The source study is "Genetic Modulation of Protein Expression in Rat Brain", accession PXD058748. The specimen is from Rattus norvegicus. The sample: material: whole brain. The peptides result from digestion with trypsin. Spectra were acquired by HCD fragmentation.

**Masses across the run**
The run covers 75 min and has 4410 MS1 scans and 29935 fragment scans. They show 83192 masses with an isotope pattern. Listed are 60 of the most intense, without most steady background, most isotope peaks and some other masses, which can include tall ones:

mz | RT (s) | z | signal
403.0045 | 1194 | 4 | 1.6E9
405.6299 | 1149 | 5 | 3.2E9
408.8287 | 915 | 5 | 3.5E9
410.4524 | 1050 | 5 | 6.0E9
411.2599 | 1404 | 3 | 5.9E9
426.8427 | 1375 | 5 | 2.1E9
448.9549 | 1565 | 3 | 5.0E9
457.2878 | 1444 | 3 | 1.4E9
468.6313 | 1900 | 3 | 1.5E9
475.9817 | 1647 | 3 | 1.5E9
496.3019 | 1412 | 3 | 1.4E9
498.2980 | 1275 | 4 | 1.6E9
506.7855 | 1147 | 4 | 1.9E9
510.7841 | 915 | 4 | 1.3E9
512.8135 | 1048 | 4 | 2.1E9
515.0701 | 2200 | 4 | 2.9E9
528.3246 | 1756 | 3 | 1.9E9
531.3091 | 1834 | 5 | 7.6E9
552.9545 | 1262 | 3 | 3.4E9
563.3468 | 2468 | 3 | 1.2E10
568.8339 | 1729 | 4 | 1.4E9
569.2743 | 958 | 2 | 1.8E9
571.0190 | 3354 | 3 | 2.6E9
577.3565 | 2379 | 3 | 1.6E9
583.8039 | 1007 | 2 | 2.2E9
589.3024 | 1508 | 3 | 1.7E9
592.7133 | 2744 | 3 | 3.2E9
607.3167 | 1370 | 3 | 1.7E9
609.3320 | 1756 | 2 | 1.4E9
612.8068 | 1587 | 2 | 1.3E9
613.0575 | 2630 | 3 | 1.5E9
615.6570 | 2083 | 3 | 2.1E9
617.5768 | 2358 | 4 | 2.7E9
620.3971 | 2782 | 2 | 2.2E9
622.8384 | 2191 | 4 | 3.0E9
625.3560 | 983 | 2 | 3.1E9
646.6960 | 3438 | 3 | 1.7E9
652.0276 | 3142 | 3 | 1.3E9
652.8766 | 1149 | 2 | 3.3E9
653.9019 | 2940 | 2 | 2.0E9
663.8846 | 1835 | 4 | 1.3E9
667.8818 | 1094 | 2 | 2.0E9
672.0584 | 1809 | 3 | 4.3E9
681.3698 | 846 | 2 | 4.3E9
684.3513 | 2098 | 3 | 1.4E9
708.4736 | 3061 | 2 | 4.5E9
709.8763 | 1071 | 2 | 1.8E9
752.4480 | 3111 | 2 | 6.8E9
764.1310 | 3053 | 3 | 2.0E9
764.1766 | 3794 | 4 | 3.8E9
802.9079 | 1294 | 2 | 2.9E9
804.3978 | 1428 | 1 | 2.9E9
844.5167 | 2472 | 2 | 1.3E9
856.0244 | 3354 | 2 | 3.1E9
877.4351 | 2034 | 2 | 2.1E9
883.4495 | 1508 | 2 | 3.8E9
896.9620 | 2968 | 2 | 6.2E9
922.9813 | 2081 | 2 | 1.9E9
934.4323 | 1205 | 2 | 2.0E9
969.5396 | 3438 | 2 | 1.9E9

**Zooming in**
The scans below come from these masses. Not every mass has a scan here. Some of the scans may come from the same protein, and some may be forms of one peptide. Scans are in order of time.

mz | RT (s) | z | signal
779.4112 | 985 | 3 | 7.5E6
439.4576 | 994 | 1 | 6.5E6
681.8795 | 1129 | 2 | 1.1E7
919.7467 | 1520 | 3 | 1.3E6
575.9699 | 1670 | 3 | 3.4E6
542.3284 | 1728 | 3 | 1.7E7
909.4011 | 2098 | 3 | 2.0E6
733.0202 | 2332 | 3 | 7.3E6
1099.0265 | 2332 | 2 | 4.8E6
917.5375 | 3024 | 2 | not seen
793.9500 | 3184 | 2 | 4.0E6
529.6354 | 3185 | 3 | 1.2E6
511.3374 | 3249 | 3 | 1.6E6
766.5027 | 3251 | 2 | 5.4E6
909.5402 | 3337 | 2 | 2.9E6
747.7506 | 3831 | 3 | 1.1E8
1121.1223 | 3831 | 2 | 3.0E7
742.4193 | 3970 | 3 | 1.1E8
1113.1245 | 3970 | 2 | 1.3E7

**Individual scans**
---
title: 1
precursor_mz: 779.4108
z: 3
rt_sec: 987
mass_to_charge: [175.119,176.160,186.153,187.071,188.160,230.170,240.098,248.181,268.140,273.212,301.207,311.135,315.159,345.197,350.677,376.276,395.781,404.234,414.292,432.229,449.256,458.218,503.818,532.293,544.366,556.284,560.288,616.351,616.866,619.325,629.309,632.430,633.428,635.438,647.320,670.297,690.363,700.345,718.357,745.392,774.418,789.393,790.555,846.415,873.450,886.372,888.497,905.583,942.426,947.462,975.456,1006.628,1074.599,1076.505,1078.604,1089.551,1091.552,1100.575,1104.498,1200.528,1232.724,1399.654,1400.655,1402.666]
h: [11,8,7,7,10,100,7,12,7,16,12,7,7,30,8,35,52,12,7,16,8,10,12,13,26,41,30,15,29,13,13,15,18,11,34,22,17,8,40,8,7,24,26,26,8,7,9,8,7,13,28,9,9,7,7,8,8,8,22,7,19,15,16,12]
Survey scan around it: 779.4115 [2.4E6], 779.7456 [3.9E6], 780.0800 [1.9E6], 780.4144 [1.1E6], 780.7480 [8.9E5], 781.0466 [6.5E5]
Proposed peptides:
1) [+229.1629]-DSQSAAGEEPETDGK[+229.1629]K[+229.1629]	99%
What each peak is: internal GE = 187.071; intact tag = 230.170; b_1 = 345.197; y_1 = 376.276; y_3++ = 395.781; a_2 = 404.234; b_2 = 432.229; y_5++ = 503.818; a_3 = 532.293; b_3 = 560.288; y_7++ = 616.866; a_4 = 619.325; b_4-H2O = 629.309; b_4 = 647.320; a_5 = 690.363; b_5-H2O = 700.345; b_5 = 718.357; y_10++ = 774.418; b_6 = 789.393; y_3 = 790.555; b_7 = 846.415; y_4 = 905.583; a_8 = 947.462; b_8 = 975.456; y_5 = 1006.628; a_9 = 1076.505; b_9 = 1104.498; y_7 = 1232.724

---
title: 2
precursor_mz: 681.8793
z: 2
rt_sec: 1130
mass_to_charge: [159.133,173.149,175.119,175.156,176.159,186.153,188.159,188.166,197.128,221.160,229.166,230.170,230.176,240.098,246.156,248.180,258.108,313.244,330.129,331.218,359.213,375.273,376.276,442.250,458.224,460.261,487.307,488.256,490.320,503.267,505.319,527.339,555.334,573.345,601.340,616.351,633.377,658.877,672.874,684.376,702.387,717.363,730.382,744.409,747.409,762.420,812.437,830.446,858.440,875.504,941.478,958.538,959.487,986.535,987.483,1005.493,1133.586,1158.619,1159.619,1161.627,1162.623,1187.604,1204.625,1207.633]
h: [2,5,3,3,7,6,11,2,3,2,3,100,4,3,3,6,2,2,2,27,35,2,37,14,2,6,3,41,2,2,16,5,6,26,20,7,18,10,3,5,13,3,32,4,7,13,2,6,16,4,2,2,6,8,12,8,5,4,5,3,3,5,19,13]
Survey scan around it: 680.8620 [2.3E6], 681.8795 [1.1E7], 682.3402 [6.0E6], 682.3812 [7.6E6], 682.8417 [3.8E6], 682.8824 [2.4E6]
Proposed peptides:
1) [+229.1629]-EELEQEK[+229.1629]	65%
2) [+229.1629]-ELEEQEK[+229.1629]	10%
What each peak is (best match): intact tag = 230.170; internal EQ-H2O = 240.098; internal EQ = 258.108; a_1 = 331.218; b_1 = 359.213; y_1 = 376.276; a_2 = 460.261; y_2-H2O = 487.307; b_2 = 488.256; y_2 = 505.319; a_3 = 573.345; b_3 = 601.340; y_3-NH3 = 616.351; y_3 = 633.377; precursor-H2O++ = 672.874; a_4 = 702.387; b_4 = 730.382; y_4-H2O = 744.409; y_4 = 762.420; a_5 = 830.446; b_5 = 858.440; y_5 = 875.504; a_6 = 959.487; y_6-H2O = 986.535; b_6 = 987.483

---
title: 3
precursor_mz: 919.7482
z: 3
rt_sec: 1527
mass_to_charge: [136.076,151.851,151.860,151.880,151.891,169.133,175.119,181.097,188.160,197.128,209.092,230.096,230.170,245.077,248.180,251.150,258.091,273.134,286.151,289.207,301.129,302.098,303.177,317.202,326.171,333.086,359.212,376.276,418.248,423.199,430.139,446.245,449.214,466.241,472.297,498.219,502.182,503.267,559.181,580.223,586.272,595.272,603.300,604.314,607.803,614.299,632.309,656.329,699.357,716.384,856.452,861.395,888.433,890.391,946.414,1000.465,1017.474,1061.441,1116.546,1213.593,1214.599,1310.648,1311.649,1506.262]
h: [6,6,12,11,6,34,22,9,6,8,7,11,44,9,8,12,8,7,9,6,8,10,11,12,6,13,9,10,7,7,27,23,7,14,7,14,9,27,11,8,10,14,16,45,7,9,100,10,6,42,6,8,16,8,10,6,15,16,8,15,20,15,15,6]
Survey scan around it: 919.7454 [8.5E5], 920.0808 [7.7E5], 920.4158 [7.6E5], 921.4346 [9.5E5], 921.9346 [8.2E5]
Proposed peptides:
1) [+229.1629]-SEGEPC[+57.0215]GDEGAEPPVEGDIHYQR	99%
What each peak is: imm Y = 136.076; internal PV-CO = 169.133; y_1 = 175.119; internal PV = 197.128; internal PC[+57.0215]-CO = 230.096; intact tag = 230.170; internal DE = 245.077; internal IH = 251.150; internal PC[+57.0215] = 258.091; internal HY-CO = 273.134; y_2-NH3 = 286.151; a_1 = 289.207; internal HY = 301.129; internal GDE = 302.098; y_2 = 303.177; b_1 = 317.202; internal PVE = 326.171; internal C[+57.0215]GD = 333.086; a_2 = 418.248; internal GDIH = 423.199; internal PC[+57.0215]GD = 430.139; b_2 = 446.245; y_3-NH3 = 449.214; y_3 = 466.241; internal PVEGD = 498.219; b_3 = 503.267; internal PC[+57.0215]GDE = 559.181; y_4-NH3 = 586.272; internal PPVEGD = 595.272; y_4 = 603.300; a_4 = 604.314; b_4-H2O = 614.299; b_4 = 632.309; y_5-NH3 = 699.357; y_5 = 716.384; y_7 = 888.433; b_7 = 946.414; y_8 = 1017.474; b_8 = 1061.441; y_9 = 1116.546; y_10 = 1213.593; y_10 isotope = 1214.599; y_11 = 1310.648; y_11 isotope = 1311.649

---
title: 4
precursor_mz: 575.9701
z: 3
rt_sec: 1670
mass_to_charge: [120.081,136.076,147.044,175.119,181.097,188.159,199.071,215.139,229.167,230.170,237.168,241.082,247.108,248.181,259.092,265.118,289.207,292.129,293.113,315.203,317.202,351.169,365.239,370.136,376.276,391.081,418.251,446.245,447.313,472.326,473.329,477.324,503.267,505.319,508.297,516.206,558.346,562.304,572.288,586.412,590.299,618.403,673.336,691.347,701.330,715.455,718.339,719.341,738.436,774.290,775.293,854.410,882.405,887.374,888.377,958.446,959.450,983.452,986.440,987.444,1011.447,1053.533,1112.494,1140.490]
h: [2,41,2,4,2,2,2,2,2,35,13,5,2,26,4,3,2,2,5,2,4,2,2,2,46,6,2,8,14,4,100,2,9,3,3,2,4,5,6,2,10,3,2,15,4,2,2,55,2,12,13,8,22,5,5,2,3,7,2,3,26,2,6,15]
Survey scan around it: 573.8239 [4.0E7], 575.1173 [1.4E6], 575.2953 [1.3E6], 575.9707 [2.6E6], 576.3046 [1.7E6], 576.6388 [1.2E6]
Proposed peptides:
1) [+229.1629]-SEGSEYEEIPK[+229.1629]	50%
2) [+229.1629]-SEGSEYEELPK[+229.1629]	50%
What each peak is (best match): imm Y = 136.076; intact tag = 230.170; y_2++ = 237.168; internal EE-H2O = 241.082; internal EE = 259.092; internal EY-CO = 265.118; a_1 = 289.207; internal EY = 293.113; b_1 = 317.202; y_1 = 376.276; a_2 = 418.251; b_2 = 446.245; y_2 = 473.329; b_3 = 503.267; a_4 = 562.304; b_4-H2O = 572.288; y_3 = 586.412; b_4 = 590.299; a_5 = 691.347; b_5-H2O = 701.330; y_4 = 715.455; b_5 = 719.341; a_6 = 854.410; b_6 = 882.405; a_7 = 983.452; b_7 = 1011.447; a_8 = 1112.494; b_8 = 1140.490

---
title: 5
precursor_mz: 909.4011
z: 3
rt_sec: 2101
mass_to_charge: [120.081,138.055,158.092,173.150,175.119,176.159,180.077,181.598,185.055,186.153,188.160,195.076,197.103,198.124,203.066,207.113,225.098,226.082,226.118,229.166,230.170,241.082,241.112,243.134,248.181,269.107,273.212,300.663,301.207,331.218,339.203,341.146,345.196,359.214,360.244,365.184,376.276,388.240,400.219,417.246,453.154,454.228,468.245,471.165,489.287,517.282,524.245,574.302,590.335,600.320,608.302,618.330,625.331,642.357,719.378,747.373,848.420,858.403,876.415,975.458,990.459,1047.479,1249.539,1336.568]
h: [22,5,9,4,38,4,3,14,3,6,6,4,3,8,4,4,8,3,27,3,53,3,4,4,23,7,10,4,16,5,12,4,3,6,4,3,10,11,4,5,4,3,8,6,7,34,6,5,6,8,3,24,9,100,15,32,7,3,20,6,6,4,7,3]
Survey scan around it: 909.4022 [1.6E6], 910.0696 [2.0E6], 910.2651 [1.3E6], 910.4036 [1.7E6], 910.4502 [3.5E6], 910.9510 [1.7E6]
Proposed peptides:
1) [+229.1629]-ASETEENGSDSFMHSMDPQLER	99%
What each peak is: imm F = 120.081; y_1-NH3 = 158.092; y_1 = 175.119; internal SD-H2O = 185.055; internal HS-CO = 197.103; internal PQ-CO = 198.124; internal SD = 203.066; internal HS = 225.098; internal PQ = 226.118; intact tag = 230.170; internal MH-CO = 241.112; internal LE = 243.134; internal MH = 269.107; a_1 = 273.212; b_1 = 301.207; internal PQL = 339.203; internal DPQ = 341.146; a_2 = 360.244; b_2 = 388.240; y_3-NH3 = 400.219; y_3 = 417.246; internal DPQL = 454.228; internal PQLE = 468.245; internal HSMD = 471.165; a_3 = 489.287; b_3 = 517.282; a_4 = 590.335; b_4-H2O = 600.320; b_4 = 618.330; y_5-NH3 = 625.331; y_5 = 642.357; a_5 = 719.378; b_5 = 747.373; a_6 = 848.420; b_6-H2O = 858.403; b_6 = 876.415; y_8 = 975.458; b_7 = 990.459; b_8 = 1047.479; b_10 = 1249.539; b_11 = 1336.568

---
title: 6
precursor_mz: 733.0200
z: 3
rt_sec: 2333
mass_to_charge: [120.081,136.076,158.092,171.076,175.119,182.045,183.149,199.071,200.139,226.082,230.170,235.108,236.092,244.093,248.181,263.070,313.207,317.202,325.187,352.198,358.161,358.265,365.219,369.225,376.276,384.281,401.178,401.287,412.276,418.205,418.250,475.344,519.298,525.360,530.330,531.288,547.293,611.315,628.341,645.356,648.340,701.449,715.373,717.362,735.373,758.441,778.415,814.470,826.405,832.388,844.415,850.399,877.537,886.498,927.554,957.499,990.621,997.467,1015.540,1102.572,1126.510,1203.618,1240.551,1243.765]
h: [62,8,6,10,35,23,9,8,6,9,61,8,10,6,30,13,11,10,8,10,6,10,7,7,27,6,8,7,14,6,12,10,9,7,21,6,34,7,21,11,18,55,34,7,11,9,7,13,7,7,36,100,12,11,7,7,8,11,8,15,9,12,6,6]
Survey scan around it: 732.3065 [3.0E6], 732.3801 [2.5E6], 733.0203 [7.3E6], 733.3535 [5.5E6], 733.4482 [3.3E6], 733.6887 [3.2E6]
Proposed peptides:
1) [+229.1629]-STETSDFENIESPLNER	99%
What each peak is: imm F = 120.081; y_1-NH3 = 158.092; y_1 = 175.119; internal EN-H2O = 226.082; intact tag = 230.170; internal EN = 244.093; b_1 = 317.202; internal PLN = 325.187; y_3-NH3 = 401.178; y_3 = 418.205; b_2 = 418.250; a_3 = 519.298; y_4 = 531.288; b_3 = 547.293; y_5-NH3 = 611.315; y_5 = 628.341; b_4 = 648.340; y_6 = 715.373; b_5-H2O = 717.362; b_5 = 735.373; y_7-H2O = 826.405; b_6-H2O = 832.388; y_7 = 844.415; b_6 = 850.399; y_8 = 957.499; b_7 = 997.467; b_8 = 1126.510; b_9 = 1240.551

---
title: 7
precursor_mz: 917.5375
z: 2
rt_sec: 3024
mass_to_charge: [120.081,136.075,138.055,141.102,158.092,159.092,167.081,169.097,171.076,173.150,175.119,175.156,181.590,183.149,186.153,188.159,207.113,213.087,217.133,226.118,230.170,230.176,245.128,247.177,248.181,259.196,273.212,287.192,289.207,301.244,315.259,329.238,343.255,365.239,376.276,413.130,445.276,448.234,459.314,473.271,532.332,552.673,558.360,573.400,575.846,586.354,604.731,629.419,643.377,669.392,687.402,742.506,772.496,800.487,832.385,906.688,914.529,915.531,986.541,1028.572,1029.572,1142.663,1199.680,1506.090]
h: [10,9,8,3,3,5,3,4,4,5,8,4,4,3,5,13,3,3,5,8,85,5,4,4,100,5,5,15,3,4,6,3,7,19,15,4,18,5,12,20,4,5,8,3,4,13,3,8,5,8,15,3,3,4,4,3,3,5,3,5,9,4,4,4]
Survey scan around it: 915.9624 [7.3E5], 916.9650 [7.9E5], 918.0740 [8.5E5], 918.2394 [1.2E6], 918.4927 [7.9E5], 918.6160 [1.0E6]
Proposed peptides:
1) [+229.1629]-GWLTINNIGIM[+15.9949]K[+229.1629]	99%
What each peak is: imm W = 159.092; intact tag = 230.170; a_1 = 259.196; b_1 = 287.192; y_1 = 376.276; a_2 = 445.276; y_2-CH4SO = 459.314; b_2 = 473.271; a_3 = 558.360; b_3 = 586.354; y_4-CH4SO = 629.419; b_4-H2O = 669.392; b_4 = 687.402; y_5-CH4SO = 742.506; a_5 = 772.496; b_5 = 800.487; b_6 = 914.529; b_7 = 1028.572

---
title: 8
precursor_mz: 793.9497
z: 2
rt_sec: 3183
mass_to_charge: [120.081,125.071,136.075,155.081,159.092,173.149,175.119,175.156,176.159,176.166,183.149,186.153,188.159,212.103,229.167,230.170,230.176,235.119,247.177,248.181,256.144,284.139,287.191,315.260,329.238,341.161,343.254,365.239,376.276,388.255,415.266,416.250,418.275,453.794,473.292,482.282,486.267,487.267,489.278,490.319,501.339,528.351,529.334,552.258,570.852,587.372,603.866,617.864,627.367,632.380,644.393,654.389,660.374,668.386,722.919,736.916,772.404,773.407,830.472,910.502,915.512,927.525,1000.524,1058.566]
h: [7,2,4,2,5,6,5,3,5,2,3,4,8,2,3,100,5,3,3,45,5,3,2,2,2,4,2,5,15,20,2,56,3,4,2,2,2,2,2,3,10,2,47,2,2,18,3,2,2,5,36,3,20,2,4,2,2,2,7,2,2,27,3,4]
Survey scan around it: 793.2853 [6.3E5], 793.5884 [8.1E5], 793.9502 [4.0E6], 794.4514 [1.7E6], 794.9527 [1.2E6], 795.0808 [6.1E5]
Proposed peptides:
1) [+229.1629]-WLMPWGPNK[+229.1629]	99%
What each peak is: internal GP = 155.081; imm W = 159.092; internal PN = 212.103; intact tag = 230.170; internal PW-CO = 256.144; internal PW = 284.139; internal PWG = 341.161; y_1 = 376.276; a_1 = 388.255; b_1 = 416.250; y_2-NH3 = 473.292; y_2 = 490.319; a_2 = 501.339; b_2 = 529.334; internal PWGPN = 552.258; y_3 = 587.372; y_4-NH3 = 627.367; a_3 = 632.380; y_4 = 644.393; b_3 = 660.374; y_5 = 830.472; y_6-NH3 = 910.502; y_6 = 927.525; b_6 = 1000.524; y_7 = 1058.566

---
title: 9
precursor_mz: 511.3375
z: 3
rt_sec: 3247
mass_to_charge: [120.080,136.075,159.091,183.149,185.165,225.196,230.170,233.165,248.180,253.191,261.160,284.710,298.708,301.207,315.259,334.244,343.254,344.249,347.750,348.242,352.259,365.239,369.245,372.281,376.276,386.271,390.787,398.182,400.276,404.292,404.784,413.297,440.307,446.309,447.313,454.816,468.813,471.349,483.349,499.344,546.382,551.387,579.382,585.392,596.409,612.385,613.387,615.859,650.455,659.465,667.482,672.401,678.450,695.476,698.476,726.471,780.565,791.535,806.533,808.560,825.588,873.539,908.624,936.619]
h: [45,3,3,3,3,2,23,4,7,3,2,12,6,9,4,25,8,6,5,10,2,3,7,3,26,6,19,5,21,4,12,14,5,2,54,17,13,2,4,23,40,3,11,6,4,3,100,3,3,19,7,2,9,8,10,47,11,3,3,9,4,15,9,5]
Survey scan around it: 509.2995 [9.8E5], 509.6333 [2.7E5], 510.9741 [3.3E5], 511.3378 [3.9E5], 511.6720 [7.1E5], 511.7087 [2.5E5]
Proposed peptides:
1) [+229.1629]-AVVNIFLVAK[+229.1629]	99%
What each peak is: imm F = 120.080; intact tag = 230.170; internal IF-CO = 233.165; internal IF = 261.160; b_1 = 301.207; a_2 = 372.281; y_1 = 376.276; b_2 = 400.276; y_2 = 447.313; a_3 = 471.349; b_3 = 499.344; y_3 = 546.382; a_4 = 585.392; b_4 = 613.387; y_4 = 659.465; a_5 = 698.476; b_5 = 726.471; y_5 = 806.533; b_6 = 873.539

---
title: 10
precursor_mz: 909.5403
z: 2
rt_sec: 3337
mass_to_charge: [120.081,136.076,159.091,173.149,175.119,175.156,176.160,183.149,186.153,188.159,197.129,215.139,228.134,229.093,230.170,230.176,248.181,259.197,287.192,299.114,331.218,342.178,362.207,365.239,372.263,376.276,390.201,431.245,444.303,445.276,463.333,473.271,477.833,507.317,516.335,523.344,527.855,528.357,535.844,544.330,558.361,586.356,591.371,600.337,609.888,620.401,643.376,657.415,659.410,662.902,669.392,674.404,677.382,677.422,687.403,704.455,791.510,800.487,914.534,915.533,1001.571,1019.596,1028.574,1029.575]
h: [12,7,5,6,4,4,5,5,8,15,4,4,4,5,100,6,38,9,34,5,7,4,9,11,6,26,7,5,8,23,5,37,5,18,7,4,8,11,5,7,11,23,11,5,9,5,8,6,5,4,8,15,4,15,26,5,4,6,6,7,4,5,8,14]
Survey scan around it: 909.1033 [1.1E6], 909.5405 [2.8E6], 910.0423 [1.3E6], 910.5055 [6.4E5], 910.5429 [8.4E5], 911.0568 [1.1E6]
Relative to scan 7, the neutral mass is about 15.99 Da lighter. The peaks in common include that scan's b_1, b_2, b_3, b_4, b_5, b_6, b_7 and y_1.
Proposed peptides:
1) [+229.1629]-GWLTINNIGIMK[+229.1629]	99%
What each peak is: imm W = 159.091; intact tag = 230.170; a_1 = 259.197; b_1 = 287.192; internal INN = 342.178; y_1 = 376.276; a_2 = 445.276; b_2 = 473.271; y_2 = 507.317; a_3 = 558.361; b_3 = 586.356; y_3 = 620.401; y_4-H2O = 659.410; b_4-H2O = 669.392; y_4 = 677.422; b_4 = 687.403; b_5 = 800.487; b_6 = 914.534; y_7-NH3 = 1001.571; b_7 = 1028.574

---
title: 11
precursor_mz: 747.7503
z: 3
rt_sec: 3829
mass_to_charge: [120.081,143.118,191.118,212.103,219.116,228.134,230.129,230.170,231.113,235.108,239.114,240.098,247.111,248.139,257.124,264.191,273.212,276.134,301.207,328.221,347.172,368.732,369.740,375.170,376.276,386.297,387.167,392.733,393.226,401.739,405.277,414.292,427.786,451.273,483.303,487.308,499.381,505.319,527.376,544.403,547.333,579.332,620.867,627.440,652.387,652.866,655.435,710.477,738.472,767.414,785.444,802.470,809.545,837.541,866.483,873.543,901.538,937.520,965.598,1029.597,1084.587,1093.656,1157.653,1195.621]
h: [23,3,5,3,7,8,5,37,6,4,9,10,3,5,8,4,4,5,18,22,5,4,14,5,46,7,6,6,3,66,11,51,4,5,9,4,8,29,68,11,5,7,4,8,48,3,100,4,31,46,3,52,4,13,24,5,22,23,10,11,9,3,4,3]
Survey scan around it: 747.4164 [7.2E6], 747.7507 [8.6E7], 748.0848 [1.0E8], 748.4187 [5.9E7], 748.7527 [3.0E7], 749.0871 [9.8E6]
Proposed peptides:
1) [+229.1629]-ALLQM[+15.9949]VQQFAVDFEK[+229.1629]	99%
What each peak is: imm F = 120.081; internal M[+15.9949]V-CO = 219.116; internal VQ = 228.134; intact tag = 230.170; internal M[+15.9949]V = 247.111; internal QF-CO = 248.139; internal QQ = 257.124; a_1 = 273.212; internal QF = 276.134; b_1 = 301.207; internal QFA = 347.172; internal QM[+15.9949]V = 375.170; y_1 = 376.276; a_2 = 386.297; b_2 = 414.292; y_2-H2O = 487.308; a_3 = 499.381; y_2 = 505.319; b_3 = 527.376; a_4 = 627.440; y_3 = 652.387; b_4 = 655.435; b_5-CH4SO = 738.472; y_4 = 767.414; b_5-NH3 = 785.444; b_5 = 802.470; b_6-CH4SO = 837.541; y_5 = 866.483; a_6 = 873.543; b_6 = 901.538; y_6 = 937.520; b_7-CH4SO = 965.598; b_7 = 1029.597; y_7 = 1084.587; b_8-CH4SO = 1093.656; b_8 = 1157.653; y_8-NH3 = 1195.621

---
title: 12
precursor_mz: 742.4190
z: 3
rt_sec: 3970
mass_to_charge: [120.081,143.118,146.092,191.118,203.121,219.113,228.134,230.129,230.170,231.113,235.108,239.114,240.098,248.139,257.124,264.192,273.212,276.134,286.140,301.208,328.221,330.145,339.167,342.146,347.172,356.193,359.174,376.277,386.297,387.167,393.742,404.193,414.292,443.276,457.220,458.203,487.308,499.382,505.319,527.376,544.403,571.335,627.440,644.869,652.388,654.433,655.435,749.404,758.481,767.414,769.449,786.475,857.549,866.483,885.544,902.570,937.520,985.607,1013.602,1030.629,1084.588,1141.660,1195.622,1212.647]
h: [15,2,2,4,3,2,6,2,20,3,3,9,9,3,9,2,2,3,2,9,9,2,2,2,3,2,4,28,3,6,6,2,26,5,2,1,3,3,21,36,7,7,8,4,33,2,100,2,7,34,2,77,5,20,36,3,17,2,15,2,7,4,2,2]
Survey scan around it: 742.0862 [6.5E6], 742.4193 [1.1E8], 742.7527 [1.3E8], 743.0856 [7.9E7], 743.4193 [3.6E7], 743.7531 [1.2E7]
Compared with scan 11, the neutral mass is about 15.99 Da lighter. Shared peaks include that scan's b_4, y_1, y_2, y_3, y_4, y_5, y_6 and y_7. Moved by the same mass: scan 11's b_5 to 786.475, b_6 to 885.544, b_7 to 1013.602, b_8 to 1141.660.
Proposed peptides:
1) [+229.1629]-ALLQMVQQFAVDFEK[+229.1629]	99%
What each peak is: imm F = 120.081; internal FA-CO = 191.118; internal FA = 219.113; internal VQ = 228.134; intact tag = 230.170; internal QF-CO = 248.139; internal QQ = 257.124; a_1 = 273.212; internal QF = 276.134; internal AVD = 286.140; b_1 = 301.208; internal QFA = 347.172; internal VQQ = 356.193; internal QMV = 359.174; y_1 = 376.277; a_2 = 386.297; internal QQF = 404.193; b_2 = 414.292; y_2-H2O = 487.308; a_3 = 499.382; y_2 = 505.319; b_3 = 527.376; a_4 = 627.440; y_3 = 652.388; b_4 = 655.435; y_4-H2O = 749.404; a_5 = 758.481; y_4 = 767.414; b_5-NH3 = 769.449; b_5 = 786.475; a_6 = 857.549; y_5 = 866.483; b_6 = 885.544; y_6 = 937.520; a_7 = 985.607; b_7 = 1013.602; y_7 = 1084.588; b_8 = 1141.660; y_8-NH3 = 1195.622; y_8 = 1212.647

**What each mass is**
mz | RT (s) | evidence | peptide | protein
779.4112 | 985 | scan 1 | [+229.1629]-DSQSAAGEEPETDGK[+229.1629]K[+229.1629] | Prrc2a
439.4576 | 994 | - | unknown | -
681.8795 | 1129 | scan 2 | [+229.1629]-EELEQEK[+229.1629] (uncertain) | -
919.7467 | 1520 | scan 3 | [+229.1629]-SEGEPC[+57.0215]GDEGAEPPVEGDIHYQR | Slc32a1
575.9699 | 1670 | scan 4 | [+229.1629]-SEGSEYEEIPK[+229.1629] (I or L uncertain) | Prrc2a
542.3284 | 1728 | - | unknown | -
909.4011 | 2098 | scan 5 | [+229.1629]-ASETEENGSDSFMHSMDPQLER | Dnm1
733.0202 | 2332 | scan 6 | [+229.1629]-STETSDFENIESPLNER | Usp47
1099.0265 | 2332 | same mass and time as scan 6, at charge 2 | [+229.1629]-STETSDFENIESPLNER | Usp47
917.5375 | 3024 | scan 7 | [+229.1629]-GWLTINNIGIM[+15.9949]K[+229.1629] | Dnm1
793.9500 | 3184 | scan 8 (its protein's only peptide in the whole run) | [+229.1629]-WLMPWGPNK[+229.1629] | Wls (rests on one peptide)
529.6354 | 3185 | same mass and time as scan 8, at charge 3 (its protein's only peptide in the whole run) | [+229.1629]-WLMPWGPNK[+229.1629] | Wls (rests on one peptide)
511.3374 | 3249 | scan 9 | [+229.1629]-AVVNIFLVAK[+229.1629] | Slc32a1
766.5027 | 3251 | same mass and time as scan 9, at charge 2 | [+229.1629]-AVVNIFLVAK[+229.1629] | Slc32a1
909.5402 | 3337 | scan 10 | [+229.1629]-GWLTINNIGIMK[+229.1629] | Dnm1
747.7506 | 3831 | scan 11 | [+229.1629]-ALLQM[+15.9949]VQQFAVDFEK[+229.1629] | Dnm1 (or a close relative)
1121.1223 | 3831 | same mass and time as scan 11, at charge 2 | [+229.1629]-ALLQM[+15.9949]VQQFAVDFEK[+229.1629] | Dnm1 (or a close relative)
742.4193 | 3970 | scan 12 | [+229.1629]-ALLQMVQQFAVDFEK[+229.1629] | Dnm1 (or a close relative)
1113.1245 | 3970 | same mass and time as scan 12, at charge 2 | [+229.1629]-ALLQMVQQFAVDFEK[+229.1629] | Dnm1 (or a close relative)

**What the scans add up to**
- Scans 1 and 4: 2 peptides of Protein PRRC2A (Prrc2a, Q6MG48). These scans cover residues 360-375 and 1092-1102 of its 2161 residues.
- Scans 3 and 9: 2 peptides of Vesicular inhibitory amino acid transporter (Slc32a1, O35458). These scans cover residues 65-87 and 380-389 of its 525 residues.
- Scans 5, 7, 10, 11 and 12: 3 peptides of Dynamin-1 (Dnm1, P21575). These scans cover residues 328-342, 524-535 and 636-657 of its 864 residues. 1 of the peptides could also come from a close relative.